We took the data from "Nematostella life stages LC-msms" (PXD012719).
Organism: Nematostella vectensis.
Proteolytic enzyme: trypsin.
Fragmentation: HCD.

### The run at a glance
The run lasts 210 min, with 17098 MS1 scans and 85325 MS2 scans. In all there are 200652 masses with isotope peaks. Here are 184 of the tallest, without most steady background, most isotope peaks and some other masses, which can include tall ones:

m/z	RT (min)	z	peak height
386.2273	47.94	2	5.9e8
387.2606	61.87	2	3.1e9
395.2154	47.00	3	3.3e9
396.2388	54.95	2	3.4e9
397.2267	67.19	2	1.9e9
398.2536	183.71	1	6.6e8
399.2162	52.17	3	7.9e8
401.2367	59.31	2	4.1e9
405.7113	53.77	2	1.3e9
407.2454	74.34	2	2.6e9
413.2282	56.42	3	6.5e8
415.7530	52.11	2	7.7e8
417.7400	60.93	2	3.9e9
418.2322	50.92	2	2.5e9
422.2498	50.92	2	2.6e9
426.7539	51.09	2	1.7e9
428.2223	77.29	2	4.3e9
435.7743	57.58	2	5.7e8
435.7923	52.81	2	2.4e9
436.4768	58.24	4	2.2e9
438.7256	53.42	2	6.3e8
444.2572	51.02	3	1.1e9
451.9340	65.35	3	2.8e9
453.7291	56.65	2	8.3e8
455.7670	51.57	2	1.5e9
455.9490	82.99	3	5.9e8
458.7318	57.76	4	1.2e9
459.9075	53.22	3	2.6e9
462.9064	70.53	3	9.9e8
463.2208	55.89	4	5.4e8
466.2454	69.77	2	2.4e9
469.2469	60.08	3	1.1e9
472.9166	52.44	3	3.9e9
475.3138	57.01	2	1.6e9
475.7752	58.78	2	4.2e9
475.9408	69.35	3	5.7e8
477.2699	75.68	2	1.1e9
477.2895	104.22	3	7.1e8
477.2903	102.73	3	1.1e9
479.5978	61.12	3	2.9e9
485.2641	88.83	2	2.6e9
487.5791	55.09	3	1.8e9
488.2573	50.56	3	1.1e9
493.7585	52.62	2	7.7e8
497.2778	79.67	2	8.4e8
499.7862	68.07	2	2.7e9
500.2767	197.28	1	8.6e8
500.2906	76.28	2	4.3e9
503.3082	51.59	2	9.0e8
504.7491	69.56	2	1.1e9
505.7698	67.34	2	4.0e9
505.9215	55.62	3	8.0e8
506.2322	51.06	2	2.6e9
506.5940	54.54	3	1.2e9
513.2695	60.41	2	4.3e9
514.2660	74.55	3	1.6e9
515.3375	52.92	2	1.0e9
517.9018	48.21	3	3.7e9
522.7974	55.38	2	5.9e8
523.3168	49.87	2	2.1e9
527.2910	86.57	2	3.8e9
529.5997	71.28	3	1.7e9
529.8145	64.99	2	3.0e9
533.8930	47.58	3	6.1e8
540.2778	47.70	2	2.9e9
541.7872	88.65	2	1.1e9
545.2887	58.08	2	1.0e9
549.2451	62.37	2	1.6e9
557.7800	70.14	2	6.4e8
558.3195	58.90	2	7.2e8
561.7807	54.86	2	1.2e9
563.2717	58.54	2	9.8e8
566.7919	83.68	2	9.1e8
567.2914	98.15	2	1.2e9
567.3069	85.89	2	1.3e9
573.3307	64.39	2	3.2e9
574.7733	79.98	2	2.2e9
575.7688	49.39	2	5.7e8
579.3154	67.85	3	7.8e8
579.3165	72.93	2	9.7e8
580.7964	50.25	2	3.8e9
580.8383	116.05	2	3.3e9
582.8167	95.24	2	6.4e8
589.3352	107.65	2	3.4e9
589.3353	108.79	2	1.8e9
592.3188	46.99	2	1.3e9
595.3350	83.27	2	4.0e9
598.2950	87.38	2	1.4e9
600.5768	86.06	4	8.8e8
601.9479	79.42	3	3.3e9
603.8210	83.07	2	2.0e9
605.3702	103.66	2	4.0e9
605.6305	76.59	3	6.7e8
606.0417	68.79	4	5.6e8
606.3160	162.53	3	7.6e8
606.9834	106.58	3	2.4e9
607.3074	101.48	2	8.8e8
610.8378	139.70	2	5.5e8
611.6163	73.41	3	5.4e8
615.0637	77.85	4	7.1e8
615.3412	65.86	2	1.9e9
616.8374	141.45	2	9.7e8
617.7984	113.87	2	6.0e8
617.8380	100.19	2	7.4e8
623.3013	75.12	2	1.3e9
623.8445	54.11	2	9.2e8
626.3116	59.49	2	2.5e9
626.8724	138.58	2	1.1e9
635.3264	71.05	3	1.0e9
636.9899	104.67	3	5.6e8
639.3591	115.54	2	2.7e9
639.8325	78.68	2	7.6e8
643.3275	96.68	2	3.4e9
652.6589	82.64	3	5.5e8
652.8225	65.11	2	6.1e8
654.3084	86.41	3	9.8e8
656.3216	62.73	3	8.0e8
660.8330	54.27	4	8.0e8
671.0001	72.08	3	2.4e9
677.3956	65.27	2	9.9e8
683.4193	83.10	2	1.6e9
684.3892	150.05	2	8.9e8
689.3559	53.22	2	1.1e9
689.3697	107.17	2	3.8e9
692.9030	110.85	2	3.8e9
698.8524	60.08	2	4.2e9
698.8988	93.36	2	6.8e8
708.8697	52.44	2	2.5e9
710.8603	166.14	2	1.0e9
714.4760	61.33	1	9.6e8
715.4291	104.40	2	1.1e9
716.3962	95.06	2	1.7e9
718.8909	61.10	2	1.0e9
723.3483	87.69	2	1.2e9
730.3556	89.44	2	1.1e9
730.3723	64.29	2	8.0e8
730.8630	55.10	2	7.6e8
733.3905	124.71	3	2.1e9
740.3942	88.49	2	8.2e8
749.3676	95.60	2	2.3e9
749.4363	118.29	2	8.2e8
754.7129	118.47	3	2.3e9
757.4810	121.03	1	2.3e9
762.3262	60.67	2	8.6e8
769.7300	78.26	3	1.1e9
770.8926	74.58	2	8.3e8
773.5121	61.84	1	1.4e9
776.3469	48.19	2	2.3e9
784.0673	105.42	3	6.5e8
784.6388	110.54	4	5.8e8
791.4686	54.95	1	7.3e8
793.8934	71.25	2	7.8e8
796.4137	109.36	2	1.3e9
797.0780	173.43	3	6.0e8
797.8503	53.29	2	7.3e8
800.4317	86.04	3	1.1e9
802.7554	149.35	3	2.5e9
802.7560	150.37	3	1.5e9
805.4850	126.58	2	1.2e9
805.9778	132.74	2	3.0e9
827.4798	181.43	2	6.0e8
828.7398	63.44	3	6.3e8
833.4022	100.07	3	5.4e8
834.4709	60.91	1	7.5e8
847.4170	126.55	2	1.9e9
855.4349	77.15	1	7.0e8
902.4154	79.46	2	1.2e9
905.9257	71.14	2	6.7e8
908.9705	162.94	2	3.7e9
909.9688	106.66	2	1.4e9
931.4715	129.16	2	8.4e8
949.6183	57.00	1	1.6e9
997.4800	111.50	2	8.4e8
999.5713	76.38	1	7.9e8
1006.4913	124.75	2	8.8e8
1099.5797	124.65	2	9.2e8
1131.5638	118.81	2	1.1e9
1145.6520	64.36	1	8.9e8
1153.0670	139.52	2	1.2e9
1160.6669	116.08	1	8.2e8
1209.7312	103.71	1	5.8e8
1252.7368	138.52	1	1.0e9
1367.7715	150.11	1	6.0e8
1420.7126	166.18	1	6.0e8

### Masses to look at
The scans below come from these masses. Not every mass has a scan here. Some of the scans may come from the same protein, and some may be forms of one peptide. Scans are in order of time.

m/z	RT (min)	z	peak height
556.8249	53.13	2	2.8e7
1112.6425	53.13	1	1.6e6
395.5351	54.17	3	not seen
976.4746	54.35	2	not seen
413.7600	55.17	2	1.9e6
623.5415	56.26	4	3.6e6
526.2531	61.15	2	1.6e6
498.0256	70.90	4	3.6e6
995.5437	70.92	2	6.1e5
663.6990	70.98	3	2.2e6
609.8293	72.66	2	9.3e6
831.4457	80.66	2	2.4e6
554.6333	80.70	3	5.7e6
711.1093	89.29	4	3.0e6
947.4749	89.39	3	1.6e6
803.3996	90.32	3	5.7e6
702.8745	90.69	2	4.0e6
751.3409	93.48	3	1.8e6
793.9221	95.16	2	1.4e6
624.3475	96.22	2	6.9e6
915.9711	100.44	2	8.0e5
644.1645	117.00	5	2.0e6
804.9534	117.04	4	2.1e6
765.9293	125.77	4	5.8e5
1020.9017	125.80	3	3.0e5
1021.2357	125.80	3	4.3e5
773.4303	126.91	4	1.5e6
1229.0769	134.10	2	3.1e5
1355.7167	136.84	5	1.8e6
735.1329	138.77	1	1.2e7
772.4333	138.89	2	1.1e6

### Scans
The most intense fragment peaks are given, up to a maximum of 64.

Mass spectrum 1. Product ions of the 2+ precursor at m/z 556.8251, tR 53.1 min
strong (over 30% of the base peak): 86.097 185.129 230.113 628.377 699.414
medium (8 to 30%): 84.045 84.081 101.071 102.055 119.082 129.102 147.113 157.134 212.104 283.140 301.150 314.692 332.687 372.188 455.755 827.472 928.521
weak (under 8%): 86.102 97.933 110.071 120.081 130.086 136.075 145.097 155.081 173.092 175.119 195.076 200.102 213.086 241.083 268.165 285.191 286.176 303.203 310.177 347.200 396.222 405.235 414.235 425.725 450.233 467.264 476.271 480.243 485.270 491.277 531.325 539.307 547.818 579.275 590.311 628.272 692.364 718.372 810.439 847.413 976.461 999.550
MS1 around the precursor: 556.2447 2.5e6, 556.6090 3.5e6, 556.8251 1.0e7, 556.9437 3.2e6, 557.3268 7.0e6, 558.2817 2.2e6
Top hit: IATQAPALATR (prob. 0.99)
Peaks accounted for:
y1 175.119
y3 347.200
y5 531.325
y6 628.377
y6²⁺ 314.692
y7 699.414
y8 827.472
y9 928.521
y10 999.550
b2 185.129
b3 286.176
b4 414.235
b5 485.270
y8-NH3 810.439
y8-H2O²⁺ 405.235
y9-H2O²⁺ 455.755
y10-H2O²⁺ 491.277
b3-H2O 268.165
b4-H2O 396.222
b5-H2O 467.264
a2 157.134
prec-H2O²⁺ 547.818
internal-AT-CO 145.097
internal-AT-H2O 155.081
internal-AT 173.092
internal-QA 200.102
internal-TQ-H2O 212.104
internal-TQ 230.113
internal-ATQ-H2O 283.140
internal-ATQ 301.150
internal-ATQA 372.188
immonium Q-NH3 84.045
immonium L/I 86.097
immonium Q 101.071

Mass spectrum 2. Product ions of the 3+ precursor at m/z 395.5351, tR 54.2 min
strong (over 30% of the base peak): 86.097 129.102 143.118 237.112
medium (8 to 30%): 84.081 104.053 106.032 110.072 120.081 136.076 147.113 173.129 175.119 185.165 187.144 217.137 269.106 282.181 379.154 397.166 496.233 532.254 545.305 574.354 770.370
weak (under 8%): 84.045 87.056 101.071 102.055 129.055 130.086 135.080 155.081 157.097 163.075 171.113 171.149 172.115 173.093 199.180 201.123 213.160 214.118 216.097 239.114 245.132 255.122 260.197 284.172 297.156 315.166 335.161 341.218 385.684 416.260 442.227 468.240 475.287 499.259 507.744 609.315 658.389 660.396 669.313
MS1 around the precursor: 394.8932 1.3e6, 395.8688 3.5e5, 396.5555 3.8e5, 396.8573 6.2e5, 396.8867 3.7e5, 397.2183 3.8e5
Top hit: GLMITHPMER (prob. 0.99)
Peaks accounted for:
y1 175.119
y4 532.254
y5 669.313
y5²⁺ 335.161
y6²⁺ 385.684
y7²⁺ 442.227
y8²⁺ 507.744
b2 171.113
a2 143.118
immonium E-H2O 84.045
immonium L/I 86.097
immonium E 102.055
immonium M 104.053
immonium H 110.072

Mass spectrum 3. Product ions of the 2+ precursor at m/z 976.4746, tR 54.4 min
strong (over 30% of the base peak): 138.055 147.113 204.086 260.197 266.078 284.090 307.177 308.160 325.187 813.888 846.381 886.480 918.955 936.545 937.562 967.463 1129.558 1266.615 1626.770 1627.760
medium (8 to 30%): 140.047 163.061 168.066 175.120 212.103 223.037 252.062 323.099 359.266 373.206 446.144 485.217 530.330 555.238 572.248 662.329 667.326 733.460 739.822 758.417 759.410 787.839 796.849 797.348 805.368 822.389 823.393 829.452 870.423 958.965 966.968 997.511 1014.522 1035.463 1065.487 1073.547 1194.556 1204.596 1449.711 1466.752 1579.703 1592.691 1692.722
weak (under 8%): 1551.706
Top hit: NPIC[Carbamidomethyl]SIHDQGAGGNGNVLK via the M+1 peak (prob. 0.99)
Peaks accounted for:
y1 147.113
y2 260.197
y3 359.266
y5 530.330
y8 758.417
y9 829.452
y10 886.480
y11 1014.522
y12 1129.558
y13 1266.615
y15 1466.752
y16 1626.770
y16²⁺ 813.888
y17²⁺ 870.423
y18²⁺ 918.955
b2 212.103
b3 325.187
b4 485.217
b5 572.248
b7 822.389
b9 1065.487
b15²⁺ 739.822
b16 1592.691
b16²⁺ 796.849
b17²⁺ 846.381
y11-NH3 997.511
y15-NH3 1449.711
b3-H2O 307.177
b3-NH3 308.160
b6-H2O 667.326
b7-NH3 805.368
b16-H2O²⁺ 787.839
prec-H2O²⁺ 966.968
prec-NH3²⁺ 967.463
b16²⁺+i 797.348
b7+i 823.393
y16+i 1627.760

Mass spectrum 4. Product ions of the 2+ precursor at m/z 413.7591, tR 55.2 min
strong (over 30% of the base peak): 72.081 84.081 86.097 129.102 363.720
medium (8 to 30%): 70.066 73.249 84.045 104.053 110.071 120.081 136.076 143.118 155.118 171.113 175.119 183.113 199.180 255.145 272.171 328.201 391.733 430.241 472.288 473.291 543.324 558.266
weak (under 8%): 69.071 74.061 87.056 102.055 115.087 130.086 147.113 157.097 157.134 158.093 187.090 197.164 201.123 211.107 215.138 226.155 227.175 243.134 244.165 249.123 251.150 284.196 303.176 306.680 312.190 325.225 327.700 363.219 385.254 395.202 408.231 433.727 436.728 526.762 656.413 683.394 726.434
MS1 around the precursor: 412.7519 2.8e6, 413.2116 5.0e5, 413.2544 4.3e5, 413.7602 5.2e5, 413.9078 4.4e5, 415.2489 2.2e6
Top hit: AVLISAPR (prob. 0.60)
Peaks accounted for:
y1 175.119
y2 272.171
y4 430.241
y5 543.324
y6 656.413
b2 171.113
b3 284.196
y1-NH3 158.093
y2-NH3 255.145
a2 143.118
internal-IS-H2O 183.113
internal-LI-CO 199.180
internal-IS 201.123
internal-LI 227.175
immonium P 70.066
immonium V 72.081
immonium L/I 86.097

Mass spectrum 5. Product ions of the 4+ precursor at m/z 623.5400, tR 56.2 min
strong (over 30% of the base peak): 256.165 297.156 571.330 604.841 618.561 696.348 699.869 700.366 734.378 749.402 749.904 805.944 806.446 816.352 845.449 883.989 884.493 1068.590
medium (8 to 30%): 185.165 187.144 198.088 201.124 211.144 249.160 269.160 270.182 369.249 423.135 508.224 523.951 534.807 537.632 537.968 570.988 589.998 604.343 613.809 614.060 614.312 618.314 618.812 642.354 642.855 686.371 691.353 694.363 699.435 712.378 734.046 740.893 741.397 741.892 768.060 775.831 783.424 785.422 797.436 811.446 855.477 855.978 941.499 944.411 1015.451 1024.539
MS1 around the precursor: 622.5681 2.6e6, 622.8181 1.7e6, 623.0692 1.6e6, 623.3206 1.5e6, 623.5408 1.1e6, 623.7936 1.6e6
Top hit: VGRNPTSVEC[Carbamidomethyl]FDLAQSNSEHSR via the M+1 peak (prob. 0.90)
Peaks accounted for:
y7 816.352
y8 944.411
y9 1015.451
y9²⁺ 508.224
y13²⁺ 775.831
b7 712.378
b8 811.446
b7-H2O 694.363

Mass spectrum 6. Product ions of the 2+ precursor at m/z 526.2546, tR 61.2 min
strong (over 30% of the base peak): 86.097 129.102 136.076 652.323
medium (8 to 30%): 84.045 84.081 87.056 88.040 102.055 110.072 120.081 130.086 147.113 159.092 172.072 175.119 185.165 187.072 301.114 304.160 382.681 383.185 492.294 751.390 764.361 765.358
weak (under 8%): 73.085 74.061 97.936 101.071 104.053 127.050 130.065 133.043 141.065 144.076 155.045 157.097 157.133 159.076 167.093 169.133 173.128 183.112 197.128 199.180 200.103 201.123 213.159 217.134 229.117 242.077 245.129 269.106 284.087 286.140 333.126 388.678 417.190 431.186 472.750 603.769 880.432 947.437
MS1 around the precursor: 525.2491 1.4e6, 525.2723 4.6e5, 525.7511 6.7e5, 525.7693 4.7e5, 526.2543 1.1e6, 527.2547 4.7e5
Top hit: NGEVC[Carbamidomethyl]GFIR (prob. 0.99)
Peaks accounted for:
y1 175.119
y4 492.294
y5 652.323
y6 751.390
y7 880.432
b2 172.072
b3 301.114
b2-NH3 155.045
b3-NH3 284.087
a1 87.056
a2 144.076
internal-GEV 286.140
immonium E-H2O 84.045
immonium L/I 86.097
immonium E 102.055
immonium F 120.081
immonium C(cam) 133.043

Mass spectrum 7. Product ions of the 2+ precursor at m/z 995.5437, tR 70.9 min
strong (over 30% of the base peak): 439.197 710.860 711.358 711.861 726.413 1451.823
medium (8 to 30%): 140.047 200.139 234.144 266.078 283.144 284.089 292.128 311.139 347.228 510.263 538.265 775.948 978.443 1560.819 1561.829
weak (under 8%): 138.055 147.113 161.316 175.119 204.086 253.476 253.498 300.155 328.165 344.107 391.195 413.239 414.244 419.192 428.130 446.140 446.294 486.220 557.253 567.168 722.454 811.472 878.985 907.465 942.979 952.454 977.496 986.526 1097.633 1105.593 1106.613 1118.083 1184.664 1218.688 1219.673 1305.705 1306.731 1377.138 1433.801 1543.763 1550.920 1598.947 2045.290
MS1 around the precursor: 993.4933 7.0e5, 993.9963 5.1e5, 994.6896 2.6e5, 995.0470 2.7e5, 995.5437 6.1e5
Top hit: FYQVPGLSTGKHEVVLSK via the M+1 peak (prob. 0.99)
Peaks accounted for:
y1 147.113
y2 234.144
y3 347.228
y4 446.294
y7 811.472
y10 1097.633
y11 1184.664
y14 1451.823
y14²⁺ 726.413
y15²⁺ 775.948
b2 311.139
b3 439.197
b4 538.265
y14-H2O 1433.801
a2 283.144
prec-NH3²⁺ 986.526
internal-YQ 292.128
internal-YQV 391.195

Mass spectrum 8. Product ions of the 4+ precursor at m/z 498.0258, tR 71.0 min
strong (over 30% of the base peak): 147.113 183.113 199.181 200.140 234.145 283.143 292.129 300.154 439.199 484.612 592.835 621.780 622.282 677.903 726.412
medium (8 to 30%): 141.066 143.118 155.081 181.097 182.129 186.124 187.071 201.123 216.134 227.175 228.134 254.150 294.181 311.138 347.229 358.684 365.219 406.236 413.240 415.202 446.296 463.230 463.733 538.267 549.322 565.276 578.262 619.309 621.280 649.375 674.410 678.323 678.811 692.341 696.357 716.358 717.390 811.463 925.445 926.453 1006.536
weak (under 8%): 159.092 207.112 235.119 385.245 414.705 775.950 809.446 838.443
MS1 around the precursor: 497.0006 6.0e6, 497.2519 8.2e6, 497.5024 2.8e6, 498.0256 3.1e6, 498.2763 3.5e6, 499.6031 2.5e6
Top hit: FYQVPGLSTGKHEVVLSK (prob. 0.99)
Peaks accounted for:
y1 147.113
y2 234.145
y3 347.229
y4 446.296
y6 674.410
y7 811.463
y7²⁺ 406.236
y10²⁺ 549.322
y11²⁺ 592.835
y12²⁺ 649.375
y14²⁺ 726.412
y14³⁺ 484.612
y15²⁺ 775.950
b2 311.138
b3 439.199
b4 538.267
b6 692.341
y2-H2O 216.134
a2 283.143
internal-PG 155.081
internal-LS-H2O 183.113
internal-GK 186.124
internal-QV-CO 200.140
internal-LS 201.123
internal-QV 228.134
internal-VPG 254.150
internal-YQ 292.129

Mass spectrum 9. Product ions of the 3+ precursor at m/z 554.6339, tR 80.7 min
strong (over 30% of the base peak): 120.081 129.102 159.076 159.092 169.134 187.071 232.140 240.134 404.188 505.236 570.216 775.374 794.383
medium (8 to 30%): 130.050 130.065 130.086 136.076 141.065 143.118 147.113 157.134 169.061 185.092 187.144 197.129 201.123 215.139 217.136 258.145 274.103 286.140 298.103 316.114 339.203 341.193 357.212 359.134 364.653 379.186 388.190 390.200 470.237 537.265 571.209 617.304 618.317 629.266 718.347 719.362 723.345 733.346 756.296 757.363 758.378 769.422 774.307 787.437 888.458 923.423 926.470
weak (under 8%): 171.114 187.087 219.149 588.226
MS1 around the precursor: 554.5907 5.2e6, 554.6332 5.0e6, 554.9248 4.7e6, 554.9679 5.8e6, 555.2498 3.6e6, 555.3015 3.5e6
Top hit: EKVPVSFVGTITGDGR (prob. 0.99)
Peaks accounted for:
y2 232.140
y4 404.188
y5 505.236
y6 618.317
y7 719.362
b2 258.145
b3 357.212
b7 787.437
y8-H2O 758.378
b2-H2O 240.134
b3-H2O 339.203
b7-H2O 769.422
internal-TGD 274.103
immonium F 120.081

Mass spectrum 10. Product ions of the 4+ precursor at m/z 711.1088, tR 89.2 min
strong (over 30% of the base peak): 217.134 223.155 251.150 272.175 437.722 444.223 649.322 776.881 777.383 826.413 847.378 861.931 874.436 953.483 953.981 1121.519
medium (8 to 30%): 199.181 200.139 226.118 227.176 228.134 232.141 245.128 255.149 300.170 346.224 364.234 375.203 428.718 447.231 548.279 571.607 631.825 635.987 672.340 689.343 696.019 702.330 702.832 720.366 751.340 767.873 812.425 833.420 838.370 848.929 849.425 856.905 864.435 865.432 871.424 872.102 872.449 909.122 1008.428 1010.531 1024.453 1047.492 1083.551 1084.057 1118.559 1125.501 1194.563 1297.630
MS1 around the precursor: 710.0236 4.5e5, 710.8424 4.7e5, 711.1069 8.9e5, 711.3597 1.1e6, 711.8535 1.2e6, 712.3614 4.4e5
Top hit: HIIFSAETHNFPTGVAPFPGATTGTGGR via the M+1 peak (prob. 0.90)
Peaks accounted for:
y2 232.141
y5 447.231
y6 548.279
y7 649.322
y8 720.366
y9 777.383
y10 874.436
y10²⁺ 437.722
y12 1118.559
b2 251.150
b3 364.234
b11 1297.630
b14²⁺ 776.881
b15²⁺ 826.413
b16²⁺ 861.931
y10-H2O²⁺ 428.718
b3-H2O 346.224
b14-H2O²⁺ 767.873
a2 223.155
internal-II-CO 199.181
internal-FP-CO 217.134
internal-PGA 226.118
internal-II 227.176
internal-GVA 228.134
internal-FP 245.128

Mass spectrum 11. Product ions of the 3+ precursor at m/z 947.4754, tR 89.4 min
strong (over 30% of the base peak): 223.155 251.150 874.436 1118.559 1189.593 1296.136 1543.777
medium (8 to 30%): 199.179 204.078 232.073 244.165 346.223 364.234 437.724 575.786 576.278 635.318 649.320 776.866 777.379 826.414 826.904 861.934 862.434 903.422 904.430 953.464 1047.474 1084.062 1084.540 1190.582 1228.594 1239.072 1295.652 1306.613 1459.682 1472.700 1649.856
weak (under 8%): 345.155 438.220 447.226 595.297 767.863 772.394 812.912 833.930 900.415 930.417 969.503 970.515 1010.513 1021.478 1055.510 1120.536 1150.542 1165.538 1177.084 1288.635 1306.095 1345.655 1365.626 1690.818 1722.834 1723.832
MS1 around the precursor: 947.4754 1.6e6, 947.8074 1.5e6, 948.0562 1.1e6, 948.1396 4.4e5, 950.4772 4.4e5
Top hit: HIIFSAETHNFPTGVAPFPGATTGTGGR (prob. 0.90)
Peaks accounted for:
y5 447.226
y7 649.320
y9 777.379
y10 874.436
y10²⁺ 437.724
y12 1118.559
y13 1189.593
y13²⁺ 595.297
y17 1543.777
y17²⁺ 772.394
y25²⁺ 1239.072
y26²⁺ 1295.652
b2 251.150
b3 364.234
b10 1150.542
b10²⁺ 575.786
b14²⁺ 776.866
b15²⁺ 826.414
b16 1722.834
b16²⁺ 861.934
b3-H2O 346.223
b14-H2O²⁺ 767.863
b26-H2O²⁺ 1296.136
a2 223.155
b16²⁺+i 862.434

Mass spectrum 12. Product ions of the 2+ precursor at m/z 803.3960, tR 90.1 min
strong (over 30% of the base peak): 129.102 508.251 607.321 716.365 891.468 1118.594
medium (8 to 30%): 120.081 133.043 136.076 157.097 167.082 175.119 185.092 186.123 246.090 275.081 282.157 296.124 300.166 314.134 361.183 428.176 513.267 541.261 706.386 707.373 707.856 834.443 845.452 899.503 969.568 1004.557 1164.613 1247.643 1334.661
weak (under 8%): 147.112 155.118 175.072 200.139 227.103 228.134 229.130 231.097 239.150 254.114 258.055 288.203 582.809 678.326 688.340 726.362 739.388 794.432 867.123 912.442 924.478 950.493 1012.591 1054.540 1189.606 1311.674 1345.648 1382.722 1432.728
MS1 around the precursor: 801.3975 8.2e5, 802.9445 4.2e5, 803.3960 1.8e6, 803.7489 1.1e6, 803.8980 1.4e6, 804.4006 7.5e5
Top hit: SSPSENLGQVVFGER (prob. 0.99)
Peaks accounted for:
y1 175.119
y3 361.183
y4 508.251
y5 607.321
y6 706.386
y7 834.443
y8 891.468
y9 1004.557
y10 1118.594
y11 1247.643
y12 1334.661
y13²⁺ 716.365
b2 175.072
y13-NH3²⁺ 707.856
b3-H2O 254.114
internal-SP-CO 157.097
internal-SP-H2O 167.082
internal-SP 185.092
internal-NL-CO 200.139
internal-NL 228.134
internal-PSE-H2O 296.124
internal-PSE 314.134
internal-PSEN 428.176
internal-PSENL 541.261
immonium F 120.081

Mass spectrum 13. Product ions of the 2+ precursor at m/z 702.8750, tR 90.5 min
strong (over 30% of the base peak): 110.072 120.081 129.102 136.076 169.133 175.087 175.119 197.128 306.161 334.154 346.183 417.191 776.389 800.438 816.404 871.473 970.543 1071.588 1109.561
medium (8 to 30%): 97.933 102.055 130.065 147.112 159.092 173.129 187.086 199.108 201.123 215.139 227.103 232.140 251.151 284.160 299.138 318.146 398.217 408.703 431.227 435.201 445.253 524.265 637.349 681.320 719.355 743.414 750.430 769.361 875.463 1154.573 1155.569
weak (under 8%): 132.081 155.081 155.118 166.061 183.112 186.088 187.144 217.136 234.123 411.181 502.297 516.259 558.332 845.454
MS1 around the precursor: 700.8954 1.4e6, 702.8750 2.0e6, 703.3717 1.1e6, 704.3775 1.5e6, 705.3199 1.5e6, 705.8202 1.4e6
Top hit: VPVSFVGTITGDGR (prob. 0.99)
Peaks accounted for:
y1 175.119
y2 232.140
y8 776.389
y9 875.463
y11 1109.561
b2 197.128
a2 169.133
internal-PVS 284.160
internal-PVSF 431.227
immonium F 120.081

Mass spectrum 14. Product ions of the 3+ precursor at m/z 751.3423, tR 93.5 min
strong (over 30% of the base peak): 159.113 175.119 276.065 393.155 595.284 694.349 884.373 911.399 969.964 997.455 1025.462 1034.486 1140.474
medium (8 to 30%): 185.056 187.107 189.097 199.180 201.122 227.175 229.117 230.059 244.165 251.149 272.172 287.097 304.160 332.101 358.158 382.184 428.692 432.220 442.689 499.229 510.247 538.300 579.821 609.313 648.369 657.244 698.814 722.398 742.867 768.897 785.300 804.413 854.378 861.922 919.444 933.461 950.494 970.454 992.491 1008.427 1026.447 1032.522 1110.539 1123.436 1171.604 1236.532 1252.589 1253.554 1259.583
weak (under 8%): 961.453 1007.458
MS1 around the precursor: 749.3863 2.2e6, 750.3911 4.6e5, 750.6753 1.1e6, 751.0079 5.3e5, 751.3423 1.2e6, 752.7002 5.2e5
Top hit: C[Carbamidomethyl]DPFHQVLLDNGC[Carbamidomethyl]VYQER via the M+2 peak (prob. 0.99)
Peaks accounted for:
y1 175.119
y2 304.160
y3 432.220
y4 595.284
y5 694.349
y6 854.378
y7 911.399
y9 1140.474
y10 1253.554
b2 276.065
b5 657.244
b6 785.300
b6²⁺ 393.155
b7 884.373
b7²⁺ 442.689
b8 997.455
b8²⁺ 499.229
b9 1110.539
b12²⁺ 698.814
y8-NH3 1008.427
y9-NH3 1123.436
y10-NH3 1236.532
internal-LL-CO 199.180
internal-LD-CO 201.122
internal-LL 227.175
internal-LD 229.117
internal-DNG 287.097
internal-NGC[Carbamidomethyl] 332.101
internal-PFH 382.184
internal-PFHQ 510.247
internal-PFHQV 609.313
internal-PFHQVL 722.398

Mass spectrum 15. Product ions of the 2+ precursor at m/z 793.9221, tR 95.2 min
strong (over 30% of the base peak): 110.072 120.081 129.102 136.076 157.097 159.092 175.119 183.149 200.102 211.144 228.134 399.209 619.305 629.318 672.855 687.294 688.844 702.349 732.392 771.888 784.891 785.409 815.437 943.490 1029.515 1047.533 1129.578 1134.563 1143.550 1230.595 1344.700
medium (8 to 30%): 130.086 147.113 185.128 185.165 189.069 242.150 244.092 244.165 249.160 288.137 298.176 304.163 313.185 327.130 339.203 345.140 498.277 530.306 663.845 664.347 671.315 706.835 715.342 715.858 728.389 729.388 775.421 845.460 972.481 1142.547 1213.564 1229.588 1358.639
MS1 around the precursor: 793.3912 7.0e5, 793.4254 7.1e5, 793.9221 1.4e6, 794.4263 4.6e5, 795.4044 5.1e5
Top hit: GALPLSSDLLGEQASK via the M+1 peak (prob. 0.99)
Peaks accounted for:
y1 147.113
y6 619.305
y7 732.392
y10 1047.533
y11 1134.563
y13 1344.700
y13²⁺ 672.855
y14²⁺ 729.388
b3 242.150
b4 339.203
y1-H2O 129.102
y1-NH3 130.086
y10-H2O 1029.515
y13-H2O²⁺ 663.845
internal-PLS 298.176
y13-H2O²⁺+i 664.347

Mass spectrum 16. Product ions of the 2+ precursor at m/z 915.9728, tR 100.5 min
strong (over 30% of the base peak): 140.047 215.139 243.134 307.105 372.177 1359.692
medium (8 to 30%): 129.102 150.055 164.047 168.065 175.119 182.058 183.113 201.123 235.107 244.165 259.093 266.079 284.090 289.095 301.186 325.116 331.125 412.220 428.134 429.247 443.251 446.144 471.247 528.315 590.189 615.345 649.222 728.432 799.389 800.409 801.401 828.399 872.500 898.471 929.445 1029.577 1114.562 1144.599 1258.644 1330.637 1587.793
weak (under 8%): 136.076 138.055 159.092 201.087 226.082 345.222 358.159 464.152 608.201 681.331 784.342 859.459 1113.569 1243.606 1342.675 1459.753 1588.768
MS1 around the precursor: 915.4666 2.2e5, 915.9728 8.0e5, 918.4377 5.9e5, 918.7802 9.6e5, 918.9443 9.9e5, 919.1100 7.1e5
Top hit: LEEVTNDLGMLSVQGPK via the M+1 peak (prob. 0.99)
Peaks accounted for:
y2 244.165
y3 301.186
y4 429.247
y5 528.315
y6 615.345
y7 728.432
y8 859.459
y10 1029.577
y11 1144.599
y12 1258.644
y13 1359.692
y15 1587.793
b2 243.134
b3 372.177
b4 471.247
y1-H2O 129.102
y4-NH3 412.220
y9-H2O 898.471
y13-NH3 1342.675
b7-NH3 784.342
a2 215.139
a4 443.251
internal-VT-H2O 183.113
internal-VT 201.123
internal-EE 259.093
internal-TND 331.125
internal-EEV 358.159

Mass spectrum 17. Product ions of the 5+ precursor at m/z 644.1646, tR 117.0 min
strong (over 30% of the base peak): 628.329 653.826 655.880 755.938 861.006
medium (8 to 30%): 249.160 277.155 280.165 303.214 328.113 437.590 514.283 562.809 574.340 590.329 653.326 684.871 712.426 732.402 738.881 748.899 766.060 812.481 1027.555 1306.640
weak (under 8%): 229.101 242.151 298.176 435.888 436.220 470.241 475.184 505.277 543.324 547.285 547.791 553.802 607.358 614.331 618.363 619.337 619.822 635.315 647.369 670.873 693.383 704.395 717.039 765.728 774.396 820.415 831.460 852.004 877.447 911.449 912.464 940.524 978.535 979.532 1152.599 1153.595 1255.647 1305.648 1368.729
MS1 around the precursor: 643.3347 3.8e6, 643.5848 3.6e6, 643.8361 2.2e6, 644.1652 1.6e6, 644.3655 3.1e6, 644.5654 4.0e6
Top hit: KVFTLDHVSPMLQPLSLPQGLTVAEALRR (prob. 0.90)
Peaks accounted for:
y10²⁺ 543.324
y11²⁺ 607.358
y12²⁺ 655.880
y12³⁺ 437.590
y13²⁺ 712.426
y14²⁺ 755.938
y15²⁺ 812.481
y16²⁺ 861.006
y16³⁺ 574.340
b6 704.395
b8 940.524
b9 1027.555
b9²⁺ 514.283
b10²⁺ 562.809
b11 1255.647
b11²⁺ 628.329
b12 1368.729
b12²⁺ 684.871
b13²⁺ 748.899
y12-NH3²⁺ 647.369
y16-H2O²⁺ 852.004
b9-H2O²⁺ 505.277
b10-H2O²⁺ 553.802
internal-PM 229.101
internal-LQ 242.151
internal-PLS-H2O 280.165
internal-PLS 298.176
internal-PMLQ 470.241

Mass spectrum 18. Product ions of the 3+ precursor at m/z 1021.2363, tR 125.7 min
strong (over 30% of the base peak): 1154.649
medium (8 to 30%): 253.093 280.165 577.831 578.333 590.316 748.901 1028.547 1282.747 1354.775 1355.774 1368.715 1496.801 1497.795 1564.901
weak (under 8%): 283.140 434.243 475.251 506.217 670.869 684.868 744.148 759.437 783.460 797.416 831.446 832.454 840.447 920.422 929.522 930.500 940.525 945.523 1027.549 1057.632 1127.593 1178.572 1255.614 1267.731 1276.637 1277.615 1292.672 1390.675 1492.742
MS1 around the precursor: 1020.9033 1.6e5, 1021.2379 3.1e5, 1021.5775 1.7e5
Top hit: KVFTLDHVSPMLQPLSLPQGLTVAEALR via the M+1 peak (prob. 0.90)
Peaks accounted for:
y5²⁺ 280.165
y7 759.437
y11 1154.649
y11²⁺ 577.831
y12 1267.731
y13 1354.775
y15 1564.901
b8 940.525
b9 1027.549
b12 1368.715
b12²⁺ 684.868
b13 1496.801
b13²⁺ 748.901
b14²⁺ 797.416
b17-NH3²⁺ 945.523
internal-DH 253.093
internal-PQG 283.140
y11²⁺+i 578.333
b9+i 1028.547
y13+i 1355.774
b13+i 1497.795

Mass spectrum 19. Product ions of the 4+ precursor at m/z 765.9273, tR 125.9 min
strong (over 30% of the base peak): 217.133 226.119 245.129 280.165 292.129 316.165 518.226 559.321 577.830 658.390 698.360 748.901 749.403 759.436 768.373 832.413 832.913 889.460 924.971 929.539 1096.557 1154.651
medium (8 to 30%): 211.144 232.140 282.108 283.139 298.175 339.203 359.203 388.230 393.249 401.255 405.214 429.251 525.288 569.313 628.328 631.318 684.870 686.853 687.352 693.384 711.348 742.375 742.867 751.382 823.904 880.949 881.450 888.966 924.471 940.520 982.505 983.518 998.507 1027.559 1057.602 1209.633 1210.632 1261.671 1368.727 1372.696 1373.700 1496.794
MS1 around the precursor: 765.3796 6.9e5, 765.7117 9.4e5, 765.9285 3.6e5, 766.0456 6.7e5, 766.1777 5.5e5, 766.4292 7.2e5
Compared with scan 17, the neutral mass is about 156.11 Da lighter. Shared peaks include that scan's b8, b9, b11²⁺, b12, b12²⁺ and b13²⁺. Shifted by that mass, divided by the ion's charge: scan 17's y12²⁺ to 577.830 (y11²⁺ here).
Top hit: KVFTLDHVSPMLQPLSLPQGLTVAEALR (prob. 0.90)
Peaks accounted for:
y5 559.321
y5²⁺ 280.165
y6 658.390
y7 759.436
y9 929.539
y10 1057.602
y11 1154.651
y11²⁺ 577.830
b8 940.520
b9 1027.559
b11²⁺ 628.328
b12 1368.727
b12²⁺ 684.870
b13 1496.794
b13²⁺ 748.901
y11-NH3²⁺ 569.313
b2-NH3 211.144
b16-NH3²⁺ 888.966
internal-PQG 283.139
internal-PLS 298.175
internal-LQP 339.203
b13²⁺+i 749.403
Apparently also in the isolation window: DSPFAIYQYLNTIGGEHGVGR, 3+, precursor 765.38. Ions: y2 232.140, y4 388.230, b5 518.226, y5 525.288, y8 768.373, y10 982.505, y11 1096.557, y12 1209.633, y13 1372.696

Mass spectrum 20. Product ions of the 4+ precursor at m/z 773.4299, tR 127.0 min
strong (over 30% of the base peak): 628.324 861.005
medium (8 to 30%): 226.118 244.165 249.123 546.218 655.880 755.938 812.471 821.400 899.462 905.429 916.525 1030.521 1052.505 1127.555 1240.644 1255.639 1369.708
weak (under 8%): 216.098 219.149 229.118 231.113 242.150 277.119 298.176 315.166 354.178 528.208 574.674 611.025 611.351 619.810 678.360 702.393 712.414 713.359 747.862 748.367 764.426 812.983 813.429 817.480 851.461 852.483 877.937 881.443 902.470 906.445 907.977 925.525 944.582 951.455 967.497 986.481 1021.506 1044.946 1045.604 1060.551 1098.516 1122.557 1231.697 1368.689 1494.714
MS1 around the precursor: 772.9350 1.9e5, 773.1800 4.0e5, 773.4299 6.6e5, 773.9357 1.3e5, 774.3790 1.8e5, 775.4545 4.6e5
Top hit: VFTLDHVSPMLQPLSLPQGLTVAEALRR via the M+2 peak (prob. 0.85); alternatively VFTLDHVSPMLQ[Deamidated]PLSLPQGLTVAEALRR via the M+1 peak (prob. 0.05)
Fragments explained for the leading candidate:
y12²⁺ 655.880
y13²⁺ 712.414
y14²⁺ 755.938
y15²⁺ 812.471
y16²⁺ 861.005
b6 713.359
b8 899.462
b10 1127.555
b11 1240.644
b12 1368.689
y16-NH3²⁺ 852.483
y17-NH3²⁺ 916.525
b8-H2O 881.443
a2 219.149
internal-PLS 298.176

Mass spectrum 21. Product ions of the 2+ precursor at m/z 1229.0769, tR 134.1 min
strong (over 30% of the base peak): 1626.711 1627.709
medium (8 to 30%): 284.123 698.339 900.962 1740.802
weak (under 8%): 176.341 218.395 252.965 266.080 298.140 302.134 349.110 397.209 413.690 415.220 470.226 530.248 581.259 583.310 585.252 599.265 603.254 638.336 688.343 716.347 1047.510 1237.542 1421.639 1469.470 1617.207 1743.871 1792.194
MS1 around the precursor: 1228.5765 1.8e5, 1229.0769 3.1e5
Top hit: LDSVDSVIPYEYSSFDFC[Carbamidomethyl]LAK via the M+2 peak (prob. 0.90)
Peaks accounted for:
y5 638.336
y10 1237.542
y13 1626.711
b4 415.220
b5 530.248
b7 716.347
b3-H2O 298.140
b4-H2O 397.209
b6-H2O 599.265
b7-H2O 698.339
internal-DSV-H2O 284.123
internal-DSV 302.134
y13+i 1627.709

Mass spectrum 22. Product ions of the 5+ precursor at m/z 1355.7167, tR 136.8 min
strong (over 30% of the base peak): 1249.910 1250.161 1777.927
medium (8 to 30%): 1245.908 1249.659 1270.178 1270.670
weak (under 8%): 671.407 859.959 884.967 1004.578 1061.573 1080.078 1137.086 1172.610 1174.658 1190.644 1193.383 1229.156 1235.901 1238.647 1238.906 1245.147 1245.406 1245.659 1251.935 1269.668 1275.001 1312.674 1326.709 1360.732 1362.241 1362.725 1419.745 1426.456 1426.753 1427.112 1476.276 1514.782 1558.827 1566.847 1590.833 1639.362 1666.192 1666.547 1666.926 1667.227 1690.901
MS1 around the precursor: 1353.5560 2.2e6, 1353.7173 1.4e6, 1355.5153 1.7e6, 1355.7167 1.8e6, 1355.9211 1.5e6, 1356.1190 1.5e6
Top hit: not identified

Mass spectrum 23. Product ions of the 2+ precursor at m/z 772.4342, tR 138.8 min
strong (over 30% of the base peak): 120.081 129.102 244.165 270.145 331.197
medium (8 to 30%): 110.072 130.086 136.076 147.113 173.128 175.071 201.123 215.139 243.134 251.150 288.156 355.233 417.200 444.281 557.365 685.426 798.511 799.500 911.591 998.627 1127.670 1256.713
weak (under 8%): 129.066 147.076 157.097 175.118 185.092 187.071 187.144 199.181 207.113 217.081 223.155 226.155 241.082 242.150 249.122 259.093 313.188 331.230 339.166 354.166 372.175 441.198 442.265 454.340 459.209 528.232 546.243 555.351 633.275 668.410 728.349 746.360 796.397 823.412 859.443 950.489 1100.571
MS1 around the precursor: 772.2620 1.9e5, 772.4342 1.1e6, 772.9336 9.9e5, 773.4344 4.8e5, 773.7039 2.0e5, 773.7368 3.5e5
Top hit: SSLEESLIQILSPK (prob. 0.99)
Peaks accounted for:
y1 147.113
y2 244.165
y3 331.197
y4 444.281
y5 557.365
y6 685.426
y7 798.511
y8 911.591
y9 998.627
y10 1127.670
y11 1256.713
b2 175.071
b3 288.156
b4 417.200
b5 546.243
b6 633.275
b7 746.360
b8 859.443
b10 1100.571
y1-H2O 129.102
y1-NH3 130.086
y2-H2O 226.155
y3-H2O 313.188
y6-NH3 668.410
b3-H2O 270.145
b5-H2O 528.232
b7-H2O 728.349
a2 147.076
internal-SP-CO 157.097
internal-SL-CO 173.128
internal-SP 185.092
internal-SL 201.123
internal-LE-CO 215.139
internal-ES 217.081
internal-EE-H2O 241.082
internal-IQ 242.150
internal-LE 243.134
internal-EE 259.093
internal-LEE-H2O 354.166
internal-LIQ 355.233
internal-LEE 372.175
internal-SLIQ 442.265
internal-SLEE 459.209

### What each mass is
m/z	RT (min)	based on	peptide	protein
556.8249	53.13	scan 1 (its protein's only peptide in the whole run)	IATQAPALATR	ATP synthase subunit (A7S8G1) (rests on one peptide)
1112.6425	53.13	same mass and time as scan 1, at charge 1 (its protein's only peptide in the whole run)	IATQAPALATR	ATP synthase subunit (A7S8G1) (rests on one peptide)
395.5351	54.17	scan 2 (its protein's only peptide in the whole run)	GLMITHPMER	Ras modification protein ERF4 (A7SVB8) (rests on one peptide)
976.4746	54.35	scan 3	NPIC[Carbamidomethyl]SIHDQGAGGNGNVLK via the M+1 peak	Phosphoribosylformylglycinamidine synthase (A7RFF5)
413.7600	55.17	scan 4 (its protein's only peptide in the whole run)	AVLISAPR (uncertain)	HTH OST-type domain-containing protein (A7T0C0), if the peptide is right (rests on one peptide)
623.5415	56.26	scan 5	VGRNPTSVEC[Carbamidomethyl]FDLAQSNSEHSR via the M+1 peak	Phosphoribosylformylglycinamidine synthase (A7RFF5)
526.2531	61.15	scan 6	NGEVC[Carbamidomethyl]GFIR	Sarcosine dehydrogenase, mitochondrial (A7SVT6)
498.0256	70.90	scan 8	FYQVPGLSTGKHEVVLSK	Phosphoribosylformylglycinamidine synthase (A7RFF5)
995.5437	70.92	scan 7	FYQVPGLSTGKHEVVLSK via the M+1 peak	Phosphoribosylformylglycinamidine synthase (A7RFF5)
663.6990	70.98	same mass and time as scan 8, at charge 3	FYQVPGLSTGKHEVVLSK	Phosphoribosylformylglycinamidine synthase (A7RFF5)
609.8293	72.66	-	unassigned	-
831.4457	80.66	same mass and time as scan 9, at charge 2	EKVPVSFVGTITGDGR	Phosphoribosylformylglycinamidine synthase (A7RFF5)
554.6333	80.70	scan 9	EKVPVSFVGTITGDGR	Phosphoribosylformylglycinamidine synthase (A7RFF5)
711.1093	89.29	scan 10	HIIFSAETHNFPTGVAPFPGATTGTGGR via the M+1 peak	Phosphoribosylformylglycinamidine synthase (A7RFF5)
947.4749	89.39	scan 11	HIIFSAETHNFPTGVAPFPGATTGTGGR	Phosphoribosylformylglycinamidine synthase (A7RFF5)
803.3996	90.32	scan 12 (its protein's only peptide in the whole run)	SSPSENLGQVVFGER	Transmembrane 9 superfamily member (A7SD51) (rests on one peptide)
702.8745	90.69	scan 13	VPVSFVGTITGDGR	Phosphoribosylformylglycinamidine synthase (A7RFF5)
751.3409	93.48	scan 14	C[Carbamidomethyl]DPFHQVLLDNGC[Carbamidomethyl]VYQER via the M+2 peak	Sarcosine dehydrogenase, mitochondrial (A7SVT6)
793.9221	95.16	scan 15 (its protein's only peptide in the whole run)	GALPLSSDLLGEQASK via the M+1 peak	Serine/threonine-protein kinase TOR (A7RU99) (rests on one peptide)
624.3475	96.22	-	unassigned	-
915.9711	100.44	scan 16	LEEVTNDLGMLSVQGPK via the M+1 peak	Sarcosine dehydrogenase, mitochondrial (A7SVT6)
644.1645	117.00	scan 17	KVFTLDHVSPMLQPLSLPQGLTVAEALRR	Phosphoribosylformylglycinamidine synthase (A7RFF5)
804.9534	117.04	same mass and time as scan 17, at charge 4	KVFTLDHVSPMLQPLSLPQGLTVAEALRR	Phosphoribosylformylglycinamidine synthase (A7RFF5)
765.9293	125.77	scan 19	KVFTLDHVSPMLQPLSLPQGLTVAEALR	Phosphoribosylformylglycinamidine synthase (A7RFF5)
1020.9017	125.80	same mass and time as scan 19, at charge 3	KVFTLDHVSPMLQPLSLPQGLTVAEALR	Phosphoribosylformylglycinamidine synthase (A7RFF5)
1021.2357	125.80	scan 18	KVFTLDHVSPMLQPLSLPQGLTVAEALR via the M+1 peak	Phosphoribosylformylglycinamidine synthase (A7RFF5)
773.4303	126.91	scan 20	VFTLDHVSPMLQPLSLPQGLTVAEALRR via the M+2 peak	Phosphoribosylformylglycinamidine synthase (A7RFF5)
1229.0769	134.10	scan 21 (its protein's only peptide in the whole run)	LDSVDSVIPYEYSSFDFC[Carbamidomethyl]LAK via the M+2 peak	Transmembrane 9 superfamily member (A7SD51) (rests on one peptide)
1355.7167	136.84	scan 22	unassigned	-
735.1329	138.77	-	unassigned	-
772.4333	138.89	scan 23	SSLEESLIQILSPK	SRP54-type proteins GTP-binding domain-containing protein (A7RR36)

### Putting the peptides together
- Scans 3, 5, 7, 8, 9, 10, 11, 13, 17, 18, 19 and 20: 9 peptides of Phosphoribosylformylglycinamidine synthase (NEMVEDRAFT_v1g79992, A7RFF5). These scans cover residues 8-25, 227-248, 321-348, 527-545, 600-615 and 659-687 of its 1358 residues.
- Scans 6, 14 and 16: 3 peptides of Sarcosine dehydrogenase, mitochondrial (NEMVEDRAFT_v1g174872, A7SVT6). These scans cover residues 480-497, 668-684 and 840-848 of its 926 residues.
- Scans 12 and 21: 2 peptides of Transmembrane 9 superfamily member (NEMVEDRAFT_v1g235286, A7SD51). These scans cover residues 57-77 and 81-95 of its 656 residues.